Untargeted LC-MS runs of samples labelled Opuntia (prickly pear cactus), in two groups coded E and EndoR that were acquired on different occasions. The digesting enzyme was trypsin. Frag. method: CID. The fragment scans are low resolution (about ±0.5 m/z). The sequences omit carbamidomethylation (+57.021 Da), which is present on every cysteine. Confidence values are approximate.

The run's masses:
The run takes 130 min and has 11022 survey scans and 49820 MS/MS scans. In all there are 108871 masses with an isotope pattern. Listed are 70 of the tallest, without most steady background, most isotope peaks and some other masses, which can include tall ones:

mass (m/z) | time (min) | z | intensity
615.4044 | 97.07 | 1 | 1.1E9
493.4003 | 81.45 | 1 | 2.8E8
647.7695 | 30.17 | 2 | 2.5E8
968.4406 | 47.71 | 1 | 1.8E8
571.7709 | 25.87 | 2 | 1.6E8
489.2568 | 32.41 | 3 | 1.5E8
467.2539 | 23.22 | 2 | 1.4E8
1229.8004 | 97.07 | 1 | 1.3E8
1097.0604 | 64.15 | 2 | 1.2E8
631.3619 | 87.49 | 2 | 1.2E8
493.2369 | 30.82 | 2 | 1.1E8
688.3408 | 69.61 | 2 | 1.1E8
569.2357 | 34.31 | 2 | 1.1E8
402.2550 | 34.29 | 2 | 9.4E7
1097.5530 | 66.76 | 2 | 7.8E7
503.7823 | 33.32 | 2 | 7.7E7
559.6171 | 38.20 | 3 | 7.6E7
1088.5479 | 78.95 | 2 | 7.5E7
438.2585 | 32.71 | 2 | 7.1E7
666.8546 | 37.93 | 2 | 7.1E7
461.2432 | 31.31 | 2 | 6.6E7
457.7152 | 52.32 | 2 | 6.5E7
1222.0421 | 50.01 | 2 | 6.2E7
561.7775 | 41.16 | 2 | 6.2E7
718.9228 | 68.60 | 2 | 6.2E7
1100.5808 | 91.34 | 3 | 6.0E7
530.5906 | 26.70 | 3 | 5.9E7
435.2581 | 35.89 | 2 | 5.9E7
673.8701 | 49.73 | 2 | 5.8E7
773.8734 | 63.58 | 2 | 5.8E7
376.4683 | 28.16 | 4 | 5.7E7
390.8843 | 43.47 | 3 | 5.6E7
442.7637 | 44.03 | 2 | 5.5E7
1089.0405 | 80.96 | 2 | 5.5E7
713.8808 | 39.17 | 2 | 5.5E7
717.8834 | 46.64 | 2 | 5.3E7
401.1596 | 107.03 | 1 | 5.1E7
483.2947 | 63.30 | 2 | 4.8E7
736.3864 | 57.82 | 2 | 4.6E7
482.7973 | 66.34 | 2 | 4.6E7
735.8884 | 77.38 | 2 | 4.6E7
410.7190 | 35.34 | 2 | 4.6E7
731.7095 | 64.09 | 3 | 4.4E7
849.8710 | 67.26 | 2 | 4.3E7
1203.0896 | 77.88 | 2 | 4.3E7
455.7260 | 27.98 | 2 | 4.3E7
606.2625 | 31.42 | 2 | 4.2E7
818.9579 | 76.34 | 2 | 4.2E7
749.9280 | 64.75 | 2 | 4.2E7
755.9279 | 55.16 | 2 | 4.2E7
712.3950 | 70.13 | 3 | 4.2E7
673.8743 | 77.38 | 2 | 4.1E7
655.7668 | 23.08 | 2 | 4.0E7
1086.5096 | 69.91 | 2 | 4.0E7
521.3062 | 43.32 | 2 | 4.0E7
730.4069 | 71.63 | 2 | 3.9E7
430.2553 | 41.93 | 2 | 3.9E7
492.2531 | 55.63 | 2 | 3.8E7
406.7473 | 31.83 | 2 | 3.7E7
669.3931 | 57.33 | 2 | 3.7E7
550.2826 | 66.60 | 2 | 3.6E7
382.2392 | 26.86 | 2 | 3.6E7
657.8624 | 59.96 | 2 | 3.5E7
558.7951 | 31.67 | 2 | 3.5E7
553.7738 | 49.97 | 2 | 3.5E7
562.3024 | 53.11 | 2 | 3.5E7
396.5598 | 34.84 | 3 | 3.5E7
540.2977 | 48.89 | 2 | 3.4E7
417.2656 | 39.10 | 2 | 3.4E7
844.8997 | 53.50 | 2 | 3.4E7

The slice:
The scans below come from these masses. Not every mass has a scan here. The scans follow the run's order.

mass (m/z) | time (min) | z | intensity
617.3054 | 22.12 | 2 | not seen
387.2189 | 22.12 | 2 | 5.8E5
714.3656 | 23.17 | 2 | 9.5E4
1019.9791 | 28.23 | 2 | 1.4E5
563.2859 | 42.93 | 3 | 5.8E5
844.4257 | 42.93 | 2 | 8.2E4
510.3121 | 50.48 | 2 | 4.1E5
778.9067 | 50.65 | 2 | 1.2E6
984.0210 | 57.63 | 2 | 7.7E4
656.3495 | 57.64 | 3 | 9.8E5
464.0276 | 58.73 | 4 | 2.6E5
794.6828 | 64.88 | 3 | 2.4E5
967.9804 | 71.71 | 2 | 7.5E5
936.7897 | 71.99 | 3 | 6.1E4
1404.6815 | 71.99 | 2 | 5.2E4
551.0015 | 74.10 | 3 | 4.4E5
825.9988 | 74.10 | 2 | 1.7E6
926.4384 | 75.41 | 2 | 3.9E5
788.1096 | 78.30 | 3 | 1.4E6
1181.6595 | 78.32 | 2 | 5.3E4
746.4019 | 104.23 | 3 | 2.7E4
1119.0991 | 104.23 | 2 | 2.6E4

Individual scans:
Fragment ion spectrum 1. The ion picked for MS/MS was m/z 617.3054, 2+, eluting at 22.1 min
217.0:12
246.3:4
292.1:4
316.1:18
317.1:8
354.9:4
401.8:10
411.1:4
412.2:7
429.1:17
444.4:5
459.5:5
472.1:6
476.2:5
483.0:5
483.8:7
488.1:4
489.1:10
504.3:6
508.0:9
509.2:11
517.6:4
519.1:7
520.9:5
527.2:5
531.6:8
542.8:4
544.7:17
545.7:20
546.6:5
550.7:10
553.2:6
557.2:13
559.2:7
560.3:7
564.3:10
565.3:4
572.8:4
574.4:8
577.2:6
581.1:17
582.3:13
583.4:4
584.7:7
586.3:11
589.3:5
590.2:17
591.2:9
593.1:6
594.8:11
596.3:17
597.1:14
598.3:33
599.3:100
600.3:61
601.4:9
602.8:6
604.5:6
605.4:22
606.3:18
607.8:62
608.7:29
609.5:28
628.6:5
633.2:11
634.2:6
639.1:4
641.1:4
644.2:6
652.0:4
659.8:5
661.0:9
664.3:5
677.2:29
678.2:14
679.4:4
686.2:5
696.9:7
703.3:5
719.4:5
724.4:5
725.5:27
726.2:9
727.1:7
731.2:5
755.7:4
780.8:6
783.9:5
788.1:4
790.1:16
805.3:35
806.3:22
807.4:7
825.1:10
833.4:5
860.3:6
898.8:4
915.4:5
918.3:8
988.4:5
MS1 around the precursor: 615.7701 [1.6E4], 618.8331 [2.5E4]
Putative peptide: SEVIQSTGDAAR 0.99
Fragment ions: b2 = 217.0; b3 = 316.1; y3 = 317.1; b4-H2O = 411.1; b4 = 429.1; y5-NH3 = 472.1; y5 = 489.1; y10^2 = 509.2; b5 = 557.2; y6 = 590.2; p-H2O^2 = 607.8; b6 = 644.2; y7 = 677.2; y7 13C = 678.2; y8 = 805.3; y8 13C = 806.3; y9 = 918.3; b10 = 988.4

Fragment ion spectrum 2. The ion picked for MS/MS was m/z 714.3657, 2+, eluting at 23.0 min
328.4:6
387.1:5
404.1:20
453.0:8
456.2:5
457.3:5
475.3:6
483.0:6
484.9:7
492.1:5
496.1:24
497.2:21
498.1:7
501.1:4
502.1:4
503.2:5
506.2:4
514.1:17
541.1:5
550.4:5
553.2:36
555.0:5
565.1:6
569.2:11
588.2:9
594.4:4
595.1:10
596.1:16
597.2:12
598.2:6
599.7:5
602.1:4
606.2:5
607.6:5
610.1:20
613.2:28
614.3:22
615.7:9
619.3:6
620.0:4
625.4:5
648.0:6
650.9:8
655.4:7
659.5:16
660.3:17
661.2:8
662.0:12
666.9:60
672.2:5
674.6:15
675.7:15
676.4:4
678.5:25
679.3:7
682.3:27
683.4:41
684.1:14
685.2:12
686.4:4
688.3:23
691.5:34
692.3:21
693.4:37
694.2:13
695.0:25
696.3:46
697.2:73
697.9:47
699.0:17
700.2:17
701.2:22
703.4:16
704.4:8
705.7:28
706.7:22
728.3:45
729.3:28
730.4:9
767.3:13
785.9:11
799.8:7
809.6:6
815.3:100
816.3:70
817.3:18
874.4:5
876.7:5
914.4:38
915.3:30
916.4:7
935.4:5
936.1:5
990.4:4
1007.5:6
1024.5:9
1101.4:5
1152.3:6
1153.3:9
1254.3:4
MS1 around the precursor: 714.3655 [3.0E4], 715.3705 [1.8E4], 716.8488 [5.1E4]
Putative peptide: EAQNAVSPQVQTR 0.99
Fragment ions: y3-NH3 = 387.1; y3 = 404.1; b5-H2O = 496.1; y4 = 503.2; b5 = 514.1; b6-H2O = 595.1; b6-NH3 = 596.1; b6 = 613.2; a7 = 672.2; b7-H2O = 682.3; y6 = 728.3; y6 13C = 729.3; y7 = 815.3; y8 = 914.4; b10-NH3 = 1007.5; b10 = 1024.5

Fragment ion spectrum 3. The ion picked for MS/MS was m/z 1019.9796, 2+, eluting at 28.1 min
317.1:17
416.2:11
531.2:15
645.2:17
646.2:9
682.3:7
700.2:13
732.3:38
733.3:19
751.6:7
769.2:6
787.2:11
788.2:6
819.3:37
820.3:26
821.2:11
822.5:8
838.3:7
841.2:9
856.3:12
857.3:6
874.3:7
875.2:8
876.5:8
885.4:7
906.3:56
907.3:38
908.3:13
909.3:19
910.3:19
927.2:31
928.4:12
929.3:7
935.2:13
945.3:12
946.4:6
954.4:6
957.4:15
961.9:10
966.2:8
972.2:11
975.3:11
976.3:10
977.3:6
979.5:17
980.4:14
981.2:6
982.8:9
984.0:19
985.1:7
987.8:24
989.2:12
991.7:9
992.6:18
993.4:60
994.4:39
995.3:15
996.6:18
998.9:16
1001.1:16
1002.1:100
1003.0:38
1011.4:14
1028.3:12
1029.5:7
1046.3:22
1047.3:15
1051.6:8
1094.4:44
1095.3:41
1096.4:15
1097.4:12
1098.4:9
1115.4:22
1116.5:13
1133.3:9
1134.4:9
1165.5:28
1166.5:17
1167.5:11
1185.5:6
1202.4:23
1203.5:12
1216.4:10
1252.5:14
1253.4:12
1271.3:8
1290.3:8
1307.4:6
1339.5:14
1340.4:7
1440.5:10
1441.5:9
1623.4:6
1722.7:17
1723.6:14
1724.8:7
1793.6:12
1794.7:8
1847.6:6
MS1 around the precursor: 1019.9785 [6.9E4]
Putative peptide: AVVAEETSSATSSSSNDVAAR 0.99
Fragment ions: y3 = 317.1; y4 = 416.2; y5 = 531.2; y6 = 645.2; y6 13C = 646.2; b7-H2O = 682.3; b7 = 700.2; y7 = 732.3; y7 13C = 733.3; b8-H2O = 769.2; b8 = 787.2; b8 13C = 788.2; y8 = 819.3; b9-H2O = 856.3; b9 = 874.3; y18^2 = 885.4; y9 = 906.3; y9 13C = 907.3; b10 = 945.3; b10 13C = 946.4; y10-H2O or y20-H2O^2 = 975.3; y10 = 993.4; y10 13C = 994.4; b11-H2O = 1028.3; b11-H2O 13C = 1029.5; b11 = 1046.3; b11 13C = 1047.3; y11 = 1094.4; b12-H2O = 1115.4; b12-H2O 13C = 1116.5; y12 = 1165.5; y12 13C = 1166.5; b13-H2O = 1202.4; b13-H2O 13C = 1203.5; y13 = 1252.5; y13 13C = 1253.4; b14 = 1307.4; y14 = 1339.5; y14 13C = 1340.4; y15 = 1440.5; y15 13C = 1441.5; b18 = 1722.7; b18 13C = 1723.6; b19 = 1793.6; b19 13C = 1794.7; b20-NH3 = 1847.6

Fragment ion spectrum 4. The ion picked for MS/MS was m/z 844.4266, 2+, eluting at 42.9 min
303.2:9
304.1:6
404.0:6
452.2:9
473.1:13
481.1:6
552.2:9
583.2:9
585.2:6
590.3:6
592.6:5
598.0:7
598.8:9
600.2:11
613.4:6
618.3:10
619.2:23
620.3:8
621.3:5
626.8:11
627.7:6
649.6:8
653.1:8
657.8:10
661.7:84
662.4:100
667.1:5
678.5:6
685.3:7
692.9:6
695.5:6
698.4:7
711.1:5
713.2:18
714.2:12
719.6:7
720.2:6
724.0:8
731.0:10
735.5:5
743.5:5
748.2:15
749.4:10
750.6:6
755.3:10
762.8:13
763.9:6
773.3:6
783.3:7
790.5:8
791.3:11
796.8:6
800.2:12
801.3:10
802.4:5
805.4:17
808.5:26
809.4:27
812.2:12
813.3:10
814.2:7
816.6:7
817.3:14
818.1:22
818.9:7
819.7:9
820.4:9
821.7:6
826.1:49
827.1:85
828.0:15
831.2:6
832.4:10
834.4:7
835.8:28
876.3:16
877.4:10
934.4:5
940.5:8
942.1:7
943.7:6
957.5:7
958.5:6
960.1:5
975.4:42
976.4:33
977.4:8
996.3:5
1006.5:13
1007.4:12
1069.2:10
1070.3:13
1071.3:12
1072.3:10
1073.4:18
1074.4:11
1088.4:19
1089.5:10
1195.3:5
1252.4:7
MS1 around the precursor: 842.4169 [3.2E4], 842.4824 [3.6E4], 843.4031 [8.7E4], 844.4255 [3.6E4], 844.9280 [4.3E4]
Putative peptide: SYDPHIVQEPAIYR 0.99
Fragment ions: b5 = 600.2; y5 = 619.2; y5 13C = 620.3; y11^2 = 661.7; b6 = 713.2; y6 = 748.2; b7 = 812.2; y7 = 876.3; y7 13C = 877.4; y8 = 975.4; y8 13C = 976.4; y9 = 1088.4; y9 13C = 1089.5

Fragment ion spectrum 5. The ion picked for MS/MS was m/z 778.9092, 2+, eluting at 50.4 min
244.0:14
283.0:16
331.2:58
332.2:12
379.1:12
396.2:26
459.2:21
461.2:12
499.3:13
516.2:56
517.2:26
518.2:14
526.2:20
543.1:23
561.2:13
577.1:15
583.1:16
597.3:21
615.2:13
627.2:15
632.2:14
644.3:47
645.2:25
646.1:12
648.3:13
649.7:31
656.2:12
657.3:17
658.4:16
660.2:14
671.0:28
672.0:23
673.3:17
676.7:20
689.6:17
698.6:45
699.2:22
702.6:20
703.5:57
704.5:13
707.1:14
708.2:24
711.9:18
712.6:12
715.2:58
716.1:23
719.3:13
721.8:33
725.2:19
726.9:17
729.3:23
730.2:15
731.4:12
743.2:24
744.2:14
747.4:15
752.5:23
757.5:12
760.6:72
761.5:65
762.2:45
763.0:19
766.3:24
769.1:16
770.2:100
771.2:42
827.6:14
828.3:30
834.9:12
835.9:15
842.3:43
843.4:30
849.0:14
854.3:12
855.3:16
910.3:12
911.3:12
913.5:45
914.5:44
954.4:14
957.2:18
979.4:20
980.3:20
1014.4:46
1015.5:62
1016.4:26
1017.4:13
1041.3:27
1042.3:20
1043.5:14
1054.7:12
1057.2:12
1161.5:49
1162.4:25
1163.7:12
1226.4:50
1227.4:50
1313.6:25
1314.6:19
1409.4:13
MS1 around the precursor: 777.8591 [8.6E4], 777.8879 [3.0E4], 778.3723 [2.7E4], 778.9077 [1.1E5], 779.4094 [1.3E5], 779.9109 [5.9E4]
Putative peptide: NPALFGELAQGQSPK 0.99
Fragment ions: y2 = 244.0; b3 = 283.0; y3 = 331.2; b4-NH3 = 379.1; b4 = 396.2; y4 = 459.2; y5 = 516.2; y5 13C = 517.2; b5-NH3 = 526.2; b5 = 543.1; b6-NH3 = 583.1; y6-NH3 = 627.2; y6 = 644.3; y6 13C = 645.2; y13^2 = 673.3; y7 = 715.2; y7 13C = 716.1; y14^2 = 721.8; b7 = 729.3; p-H2O^2 = 770.2; y8 = 828.3; b8 = 842.3; b8 13C = 843.4; b9 = 913.5; y10 = 1014.4; y11 = 1161.5; y11 13C = 1162.4; b12 = 1226.4; b13 = 1313.6; b13 13C = 1314.6

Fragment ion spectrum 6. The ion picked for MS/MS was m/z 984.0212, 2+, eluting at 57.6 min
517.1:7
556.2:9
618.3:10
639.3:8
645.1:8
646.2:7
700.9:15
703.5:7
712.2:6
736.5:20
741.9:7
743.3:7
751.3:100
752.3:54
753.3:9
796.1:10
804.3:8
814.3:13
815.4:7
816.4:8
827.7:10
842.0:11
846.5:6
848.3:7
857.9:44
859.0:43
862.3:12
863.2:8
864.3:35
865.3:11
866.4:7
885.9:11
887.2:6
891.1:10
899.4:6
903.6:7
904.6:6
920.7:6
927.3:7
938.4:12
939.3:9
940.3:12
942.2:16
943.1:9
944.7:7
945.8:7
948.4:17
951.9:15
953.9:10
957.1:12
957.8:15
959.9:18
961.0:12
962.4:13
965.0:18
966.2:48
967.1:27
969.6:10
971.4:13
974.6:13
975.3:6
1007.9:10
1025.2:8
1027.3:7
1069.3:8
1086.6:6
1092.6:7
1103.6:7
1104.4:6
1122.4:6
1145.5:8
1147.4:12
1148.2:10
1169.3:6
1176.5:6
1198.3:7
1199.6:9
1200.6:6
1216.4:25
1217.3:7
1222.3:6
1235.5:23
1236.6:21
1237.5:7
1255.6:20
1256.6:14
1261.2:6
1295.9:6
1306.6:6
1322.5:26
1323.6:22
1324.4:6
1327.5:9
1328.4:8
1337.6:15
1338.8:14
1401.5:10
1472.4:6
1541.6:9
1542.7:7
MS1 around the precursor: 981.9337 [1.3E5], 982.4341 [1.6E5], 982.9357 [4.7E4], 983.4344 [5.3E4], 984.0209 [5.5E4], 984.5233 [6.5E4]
Putative peptide: AAQGVGLDYLDIPHTQIR 0.90
Fragment ions: y4 = 517.1; b8 = 712.2; y6 = 751.3; y6 13C = 752.3; y7-H2O = 846.5; y7 = 864.3; y7 13C = 865.3; y17^2 = 948.4; y8-NH3 = 962.4; b10-NH3 = 971.4; y9 = 1092.6; b11 = 1103.6; b11 13C = 1104.4; b12-NH3 = 1199.6; b12-NH3 13C = 1200.6; b12 = 1216.4; b12 13C = 1217.3; y10 = 1255.6; y10 13C = 1256.6

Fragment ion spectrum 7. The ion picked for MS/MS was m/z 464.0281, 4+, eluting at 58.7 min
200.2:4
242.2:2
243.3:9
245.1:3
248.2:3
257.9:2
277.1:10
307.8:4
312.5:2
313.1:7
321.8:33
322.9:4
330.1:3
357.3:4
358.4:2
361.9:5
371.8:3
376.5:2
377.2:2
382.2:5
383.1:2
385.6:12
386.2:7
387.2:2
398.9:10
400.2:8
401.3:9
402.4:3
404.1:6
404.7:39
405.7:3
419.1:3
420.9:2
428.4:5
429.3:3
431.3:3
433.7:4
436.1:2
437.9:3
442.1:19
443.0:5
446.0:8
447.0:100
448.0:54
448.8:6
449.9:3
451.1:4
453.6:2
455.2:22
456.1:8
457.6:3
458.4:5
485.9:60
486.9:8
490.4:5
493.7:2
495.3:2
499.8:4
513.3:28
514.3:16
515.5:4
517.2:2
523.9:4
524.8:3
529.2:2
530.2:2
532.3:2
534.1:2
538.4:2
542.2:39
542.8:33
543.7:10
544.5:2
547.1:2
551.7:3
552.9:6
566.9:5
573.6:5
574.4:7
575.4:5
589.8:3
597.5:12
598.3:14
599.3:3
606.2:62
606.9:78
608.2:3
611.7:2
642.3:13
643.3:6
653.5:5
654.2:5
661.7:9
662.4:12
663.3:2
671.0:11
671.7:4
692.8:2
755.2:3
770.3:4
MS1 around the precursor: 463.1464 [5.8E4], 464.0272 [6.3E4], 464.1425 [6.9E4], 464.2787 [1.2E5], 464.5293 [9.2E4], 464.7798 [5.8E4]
Putative peptide: KIASLEQIYLHSLPIK 0.98
Fragment ions: b6^2 = 321.8; y3 = 357.3; b4 = 400.2; y10^3 or y7^2 = 404.7; y8^2 = 485.9; b5 = 513.3; y9^2 = 542.2; y10-H2O^2 = 597.5; y10^2 = 606.2; b6 = 642.3; b6 13C = 643.3; y11^2 = 671.0

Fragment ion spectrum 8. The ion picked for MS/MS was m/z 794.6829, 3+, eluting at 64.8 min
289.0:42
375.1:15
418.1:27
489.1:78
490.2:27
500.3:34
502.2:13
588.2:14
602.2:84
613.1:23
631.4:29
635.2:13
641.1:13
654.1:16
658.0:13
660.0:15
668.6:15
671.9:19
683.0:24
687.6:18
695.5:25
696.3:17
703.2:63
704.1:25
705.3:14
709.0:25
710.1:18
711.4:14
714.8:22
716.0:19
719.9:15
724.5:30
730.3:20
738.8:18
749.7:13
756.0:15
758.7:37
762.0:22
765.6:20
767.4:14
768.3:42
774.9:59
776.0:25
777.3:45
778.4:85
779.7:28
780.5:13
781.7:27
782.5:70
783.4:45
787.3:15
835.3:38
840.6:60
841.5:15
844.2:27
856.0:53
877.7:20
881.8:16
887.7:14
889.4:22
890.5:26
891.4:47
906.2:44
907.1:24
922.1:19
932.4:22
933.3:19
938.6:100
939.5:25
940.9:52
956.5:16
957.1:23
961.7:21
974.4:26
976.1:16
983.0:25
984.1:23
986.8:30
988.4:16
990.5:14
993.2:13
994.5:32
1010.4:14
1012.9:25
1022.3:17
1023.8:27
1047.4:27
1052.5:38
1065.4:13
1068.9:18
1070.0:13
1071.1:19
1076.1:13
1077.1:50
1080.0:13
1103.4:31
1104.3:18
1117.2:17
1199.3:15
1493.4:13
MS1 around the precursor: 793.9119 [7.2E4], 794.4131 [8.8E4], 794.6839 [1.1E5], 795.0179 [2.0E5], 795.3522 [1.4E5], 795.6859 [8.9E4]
Putative peptide: M[Oxidation]VFDYYASGAEDQWTLAENR 0.80 or MVYDYYASGAEDQWTLAENR 0.10
The evidence is split between these peptides.
Fragment ions for the leading candidate: y2 = 289.0; y3 = 418.1; y4 = 489.1; y4 13C = 490.2; y5 = 602.2; y10^2 = 631.4; b5-H2O = 654.1; y12^2 = 695.5; y6 = 703.2; y6 13C = 704.1; y13^2 = 738.8; b6 = 835.3; b14^2 = 840.6; y15^2 = 856.0; y7 = 889.4; b15^2 = 891.4; b7 = 906.2; b7 13C = 907.1; b17^2 = 983.0; b8 = 993.2; a9 = 1022.3; b18^2 = 1047.4; y18^2 = 1068.9; b10-H2O = 1103.4; b13 = 1493.4

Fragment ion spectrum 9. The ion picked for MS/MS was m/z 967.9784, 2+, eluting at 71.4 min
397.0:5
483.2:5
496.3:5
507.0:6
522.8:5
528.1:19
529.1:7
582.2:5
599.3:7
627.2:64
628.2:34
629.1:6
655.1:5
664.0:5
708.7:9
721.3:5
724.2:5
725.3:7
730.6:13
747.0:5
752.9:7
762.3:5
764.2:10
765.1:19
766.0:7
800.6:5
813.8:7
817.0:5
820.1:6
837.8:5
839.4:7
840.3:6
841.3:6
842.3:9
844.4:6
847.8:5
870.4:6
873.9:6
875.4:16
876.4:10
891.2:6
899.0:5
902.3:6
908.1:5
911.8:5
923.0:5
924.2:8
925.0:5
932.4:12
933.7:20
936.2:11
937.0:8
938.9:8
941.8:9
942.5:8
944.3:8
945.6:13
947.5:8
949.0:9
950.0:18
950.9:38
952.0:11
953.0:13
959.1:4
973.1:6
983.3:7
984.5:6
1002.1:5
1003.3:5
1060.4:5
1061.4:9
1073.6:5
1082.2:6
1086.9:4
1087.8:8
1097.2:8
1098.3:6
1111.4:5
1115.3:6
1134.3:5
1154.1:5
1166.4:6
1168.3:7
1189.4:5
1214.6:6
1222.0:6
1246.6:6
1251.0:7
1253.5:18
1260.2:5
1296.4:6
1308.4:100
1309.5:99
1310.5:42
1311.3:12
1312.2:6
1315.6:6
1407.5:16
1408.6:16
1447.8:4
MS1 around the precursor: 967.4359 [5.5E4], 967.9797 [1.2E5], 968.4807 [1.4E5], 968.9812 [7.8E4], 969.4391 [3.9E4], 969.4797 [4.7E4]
Putative peptide: ADIEVIPVDYVNTAMER 0.90
Fragment ions: b5 = 528.1; b5 13C = 529.1; y7 = 820.1; y16^2 = 932.4; y8 = 983.3; b10 = 1115.3; b11 = 1214.6; y12 = 1407.5; y12 13C = 1408.6

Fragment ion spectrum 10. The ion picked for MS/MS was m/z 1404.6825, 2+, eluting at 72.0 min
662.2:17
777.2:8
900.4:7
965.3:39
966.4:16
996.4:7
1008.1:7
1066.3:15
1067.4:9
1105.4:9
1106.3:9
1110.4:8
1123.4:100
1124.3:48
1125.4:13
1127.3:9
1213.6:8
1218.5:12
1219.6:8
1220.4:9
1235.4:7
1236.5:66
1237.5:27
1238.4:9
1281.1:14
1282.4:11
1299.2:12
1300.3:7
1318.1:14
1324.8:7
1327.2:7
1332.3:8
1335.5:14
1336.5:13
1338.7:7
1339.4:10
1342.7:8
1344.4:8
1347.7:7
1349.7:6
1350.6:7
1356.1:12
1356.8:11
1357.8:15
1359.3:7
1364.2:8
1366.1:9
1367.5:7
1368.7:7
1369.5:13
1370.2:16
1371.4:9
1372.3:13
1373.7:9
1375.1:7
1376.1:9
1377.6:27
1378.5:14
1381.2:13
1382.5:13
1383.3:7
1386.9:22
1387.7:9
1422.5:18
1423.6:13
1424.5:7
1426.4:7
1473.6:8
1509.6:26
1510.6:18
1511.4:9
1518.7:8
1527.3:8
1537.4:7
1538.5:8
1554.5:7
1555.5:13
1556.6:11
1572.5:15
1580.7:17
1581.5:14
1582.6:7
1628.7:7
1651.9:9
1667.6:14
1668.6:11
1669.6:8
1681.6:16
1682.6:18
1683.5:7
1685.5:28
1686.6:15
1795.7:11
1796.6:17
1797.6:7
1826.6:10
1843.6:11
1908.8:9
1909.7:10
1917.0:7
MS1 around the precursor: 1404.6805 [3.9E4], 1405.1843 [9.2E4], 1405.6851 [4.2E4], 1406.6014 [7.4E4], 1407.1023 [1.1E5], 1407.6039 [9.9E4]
Putative peptide: VGQAIDSNDLNTASSVLGTSTDTDWIK 0.99
Fragment ions: y5 = 662.2; y6 = 777.2; b9 = 900.4; y8 = 965.3; y8 13C = 966.4; b10-NH3 = 996.4; y9 = 1066.3; y9 13C = 1067.4; y10-H2O = 1105.4; b11-NH3 = 1110.4; y10 = 1123.4; y10 13C = 1124.3; b11 = 1127.3; y11-H2O = 1218.5; y11-H2O 13C = 1219.6; y11 = 1236.5; y11 13C = 1237.5; b13-NH3 = 1282.4; y12 = 1335.5; y12 13C = 1336.5; b14-NH3 = 1369.5; y13 = 1422.5; y13 13C = 1423.6; b15 = 1473.6; y14 = 1509.6; y14 13C = 1510.6; b16-H2O = 1554.5; b16-NH3 = 1555.5; b16-NH3 13C = 1556.6; b16 = 1572.5; y15 = 1580.7; y15 13C = 1581.5; b17-H2O = 1667.6; b17-H2O 13C = 1668.6; y16 = 1681.6; y16 13C = 1682.6; y17 = 1795.7; b19 = 1843.6; y18 = 1908.8; y18 13C = 1909.7

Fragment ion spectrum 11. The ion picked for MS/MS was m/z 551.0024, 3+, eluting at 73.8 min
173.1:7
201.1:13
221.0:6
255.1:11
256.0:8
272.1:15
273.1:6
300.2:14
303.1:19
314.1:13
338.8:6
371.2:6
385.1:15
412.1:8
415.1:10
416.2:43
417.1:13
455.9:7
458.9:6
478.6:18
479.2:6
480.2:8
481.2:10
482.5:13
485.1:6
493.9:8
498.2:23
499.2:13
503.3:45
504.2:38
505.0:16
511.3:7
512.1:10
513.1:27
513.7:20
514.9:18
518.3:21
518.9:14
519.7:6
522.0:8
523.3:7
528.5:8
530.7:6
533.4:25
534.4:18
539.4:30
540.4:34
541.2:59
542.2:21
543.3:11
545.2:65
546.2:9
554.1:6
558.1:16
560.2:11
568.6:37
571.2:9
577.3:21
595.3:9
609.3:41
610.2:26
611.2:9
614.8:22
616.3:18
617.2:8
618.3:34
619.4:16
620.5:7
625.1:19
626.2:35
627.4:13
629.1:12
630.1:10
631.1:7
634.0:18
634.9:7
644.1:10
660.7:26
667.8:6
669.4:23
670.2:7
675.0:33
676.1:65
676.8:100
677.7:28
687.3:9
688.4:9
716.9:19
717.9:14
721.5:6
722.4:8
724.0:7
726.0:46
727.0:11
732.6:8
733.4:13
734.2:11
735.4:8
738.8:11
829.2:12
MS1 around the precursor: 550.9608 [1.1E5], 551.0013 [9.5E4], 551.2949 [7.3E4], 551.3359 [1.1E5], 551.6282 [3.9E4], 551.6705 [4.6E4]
Putative peptide: SLLALQGPLAATVLQR 0.99
Fragment ions: a2 = 173.1; b2 = 201.1; y2 = 303.1; b3 = 314.1; b4 = 385.1; y3 = 416.2; y3 13C = 417.1; b5 = 498.2; b11^2 = 518.3; p-H2O^3 = 545.2; b12^2 = 568.6; y11^2 = 577.3; b13-H2O^2 or b6-NH3 = 609.3; y5 = 616.3; y5 13C = 617.2; b13^2 = 618.3; b6 = 626.2; y12^2 = 634.0; y13^2 or y6-H2O = 669.4; b14^2 = 675.0; y6 = 687.3; y14^2 = 726.0

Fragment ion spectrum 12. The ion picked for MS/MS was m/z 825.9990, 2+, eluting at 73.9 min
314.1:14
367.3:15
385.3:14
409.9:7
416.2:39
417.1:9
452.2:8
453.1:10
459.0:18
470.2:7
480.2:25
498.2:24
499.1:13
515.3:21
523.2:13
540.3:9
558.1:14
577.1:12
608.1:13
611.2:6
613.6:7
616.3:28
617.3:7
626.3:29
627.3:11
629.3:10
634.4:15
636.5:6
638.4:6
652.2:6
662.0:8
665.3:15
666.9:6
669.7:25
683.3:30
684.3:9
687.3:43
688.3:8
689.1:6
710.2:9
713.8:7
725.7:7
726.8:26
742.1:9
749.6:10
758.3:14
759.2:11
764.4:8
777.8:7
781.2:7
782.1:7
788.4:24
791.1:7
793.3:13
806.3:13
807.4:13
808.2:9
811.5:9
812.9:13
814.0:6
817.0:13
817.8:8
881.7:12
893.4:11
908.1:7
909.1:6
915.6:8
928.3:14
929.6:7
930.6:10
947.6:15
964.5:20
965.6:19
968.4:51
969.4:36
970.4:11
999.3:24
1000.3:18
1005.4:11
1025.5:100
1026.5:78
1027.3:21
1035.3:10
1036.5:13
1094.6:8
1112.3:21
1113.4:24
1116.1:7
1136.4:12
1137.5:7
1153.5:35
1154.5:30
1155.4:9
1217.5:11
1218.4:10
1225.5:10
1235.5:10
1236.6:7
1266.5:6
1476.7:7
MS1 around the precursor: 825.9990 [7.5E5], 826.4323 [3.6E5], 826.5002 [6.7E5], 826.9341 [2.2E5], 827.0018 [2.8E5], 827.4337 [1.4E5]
Same neutral mass as scan 11, at another charge and at about the same time. The peaks in common include scan 11's b3, b4, b5, b6, y3, y5 and y6.
Putative peptide: SLLALQGPLAATVLQR 0.99
Fragment ions: b3 = 314.1; b4 = 385.3; y3 = 416.2; y3 13C = 417.1; a5 = 470.2; b5-H2O = 480.2; b5 = 498.2; y4 = 515.3; y5 = 616.3; y5 13C = 617.3; b6 = 626.3; b6 13C = 627.3; b7-H2O = 665.3; b7 = 683.3; b7 13C = 684.3; y6 = 687.3; y6 13C = 688.3; y7 = 758.3; p-H2O^2 = 817.0; b9 = 893.4; b10 = 964.5; y9 = 968.4; y9 13C = 969.4; y10 = 1025.5; y10 13C = 1026.5; y11 = 1153.5; y11 13C = 1154.5; y12 = 1266.5; b15 = 1476.7

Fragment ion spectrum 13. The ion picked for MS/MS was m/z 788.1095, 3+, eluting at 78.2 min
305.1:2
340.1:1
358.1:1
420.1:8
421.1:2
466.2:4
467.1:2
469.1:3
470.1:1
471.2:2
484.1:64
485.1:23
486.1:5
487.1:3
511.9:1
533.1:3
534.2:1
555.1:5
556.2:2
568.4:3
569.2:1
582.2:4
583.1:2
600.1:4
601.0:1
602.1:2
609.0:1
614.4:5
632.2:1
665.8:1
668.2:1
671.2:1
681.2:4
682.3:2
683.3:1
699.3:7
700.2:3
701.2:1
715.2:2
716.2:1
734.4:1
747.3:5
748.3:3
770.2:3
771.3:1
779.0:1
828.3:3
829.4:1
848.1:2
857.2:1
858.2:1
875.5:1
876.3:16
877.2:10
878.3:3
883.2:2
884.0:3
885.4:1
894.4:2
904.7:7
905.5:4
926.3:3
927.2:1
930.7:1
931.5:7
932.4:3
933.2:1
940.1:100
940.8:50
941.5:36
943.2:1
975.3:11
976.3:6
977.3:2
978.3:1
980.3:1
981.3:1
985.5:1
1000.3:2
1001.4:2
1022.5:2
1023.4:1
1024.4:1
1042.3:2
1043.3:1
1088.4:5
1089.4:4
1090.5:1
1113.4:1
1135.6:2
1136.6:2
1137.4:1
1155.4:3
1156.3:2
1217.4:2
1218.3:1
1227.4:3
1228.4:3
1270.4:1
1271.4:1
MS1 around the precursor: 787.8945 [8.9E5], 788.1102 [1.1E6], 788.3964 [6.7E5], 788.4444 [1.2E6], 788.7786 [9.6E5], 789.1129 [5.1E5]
Putative peptide: KGGLNVGAVLILPEGFELAPPDR 0.90
Fragment ions: y4-H2O = 466.2; y4 = 484.1; y4 13C = 485.1; b12^2 = 568.4; y11^2 = 614.4; b18^2 = 904.7; b19^2 = 940.1; b12 = 1135.6; b12 13C = 1136.6

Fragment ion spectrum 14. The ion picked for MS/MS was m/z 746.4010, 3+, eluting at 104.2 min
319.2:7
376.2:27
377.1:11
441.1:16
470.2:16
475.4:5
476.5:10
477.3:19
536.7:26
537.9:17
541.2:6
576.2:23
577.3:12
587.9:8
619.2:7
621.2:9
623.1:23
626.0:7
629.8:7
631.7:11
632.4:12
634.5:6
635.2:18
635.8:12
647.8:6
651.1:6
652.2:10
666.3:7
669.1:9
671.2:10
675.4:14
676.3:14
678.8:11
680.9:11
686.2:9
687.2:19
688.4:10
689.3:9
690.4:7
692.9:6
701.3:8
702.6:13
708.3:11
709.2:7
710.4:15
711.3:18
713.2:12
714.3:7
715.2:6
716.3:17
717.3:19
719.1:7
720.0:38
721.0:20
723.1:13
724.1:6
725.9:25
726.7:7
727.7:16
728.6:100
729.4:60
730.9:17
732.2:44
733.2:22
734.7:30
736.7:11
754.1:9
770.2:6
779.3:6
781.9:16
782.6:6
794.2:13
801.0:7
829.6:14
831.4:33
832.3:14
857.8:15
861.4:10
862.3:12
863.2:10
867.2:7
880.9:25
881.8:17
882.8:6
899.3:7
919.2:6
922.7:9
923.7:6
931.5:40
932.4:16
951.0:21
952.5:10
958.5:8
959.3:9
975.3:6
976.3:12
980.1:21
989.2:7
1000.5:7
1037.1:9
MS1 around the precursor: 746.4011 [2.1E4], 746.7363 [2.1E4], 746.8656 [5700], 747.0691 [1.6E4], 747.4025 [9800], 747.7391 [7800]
Putative peptide: LFNMINELPTIFEVVTGTAK 0.99
Fragment ions: y3 = 319.2; y4 = 376.2; y5 = 477.3; y6 = 576.2; b5 = 619.2; y12^2 = 631.7; y7 = 675.4; b12^2 = 717.3; b13^2 = 781.9; b14^2 = 831.4; b7 = 862.3; b15^2 = 880.9; b16^2 = 931.5; b8-NH3 = 958.5; b8 = 975.3; y18^2 = 989.2

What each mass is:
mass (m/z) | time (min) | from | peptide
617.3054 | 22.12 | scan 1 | SEVIQSTGDAAR
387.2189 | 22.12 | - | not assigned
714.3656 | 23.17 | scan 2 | EAQNAVSPQVQTR
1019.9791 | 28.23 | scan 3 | AVVAEETSSATSSSSNDVAAR
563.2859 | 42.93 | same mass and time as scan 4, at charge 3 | SYDPHIVQEPAIYR
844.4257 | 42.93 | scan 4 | SYDPHIVQEPAIYR
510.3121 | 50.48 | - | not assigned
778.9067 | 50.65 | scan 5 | NPALFGELAQGQSPK
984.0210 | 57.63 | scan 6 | AAQGVGLDYLDIPHTQIR
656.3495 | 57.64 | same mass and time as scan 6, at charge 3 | AAQGVGLDYLDIPHTQIR
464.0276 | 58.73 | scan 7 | KIASLEQIYLHSLPIK
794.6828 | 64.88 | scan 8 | M[Oxidation]VFDYYASGAEDQWTLAENR (uncertain)
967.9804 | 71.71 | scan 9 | ADIEVIPVDYVNTAMER
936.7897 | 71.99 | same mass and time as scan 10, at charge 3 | VGQAIDSNDLNTASSVLGTSTDTDWIK
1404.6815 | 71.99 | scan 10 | VGQAIDSNDLNTASSVLGTSTDTDWIK
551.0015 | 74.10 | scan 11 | SLLALQGPLAATVLQR
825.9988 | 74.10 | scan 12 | SLLALQGPLAATVLQR
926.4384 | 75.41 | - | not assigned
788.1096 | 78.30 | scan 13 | KGGLNVGAVLILPEGFELAPPDR
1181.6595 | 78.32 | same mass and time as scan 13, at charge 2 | KGGLNVGAVLILPEGFELAPPDR
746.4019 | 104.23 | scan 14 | LFNMINELPTIFEVVTGTAK
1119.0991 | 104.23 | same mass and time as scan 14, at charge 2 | LFNMINELPTIFEVVTGTAK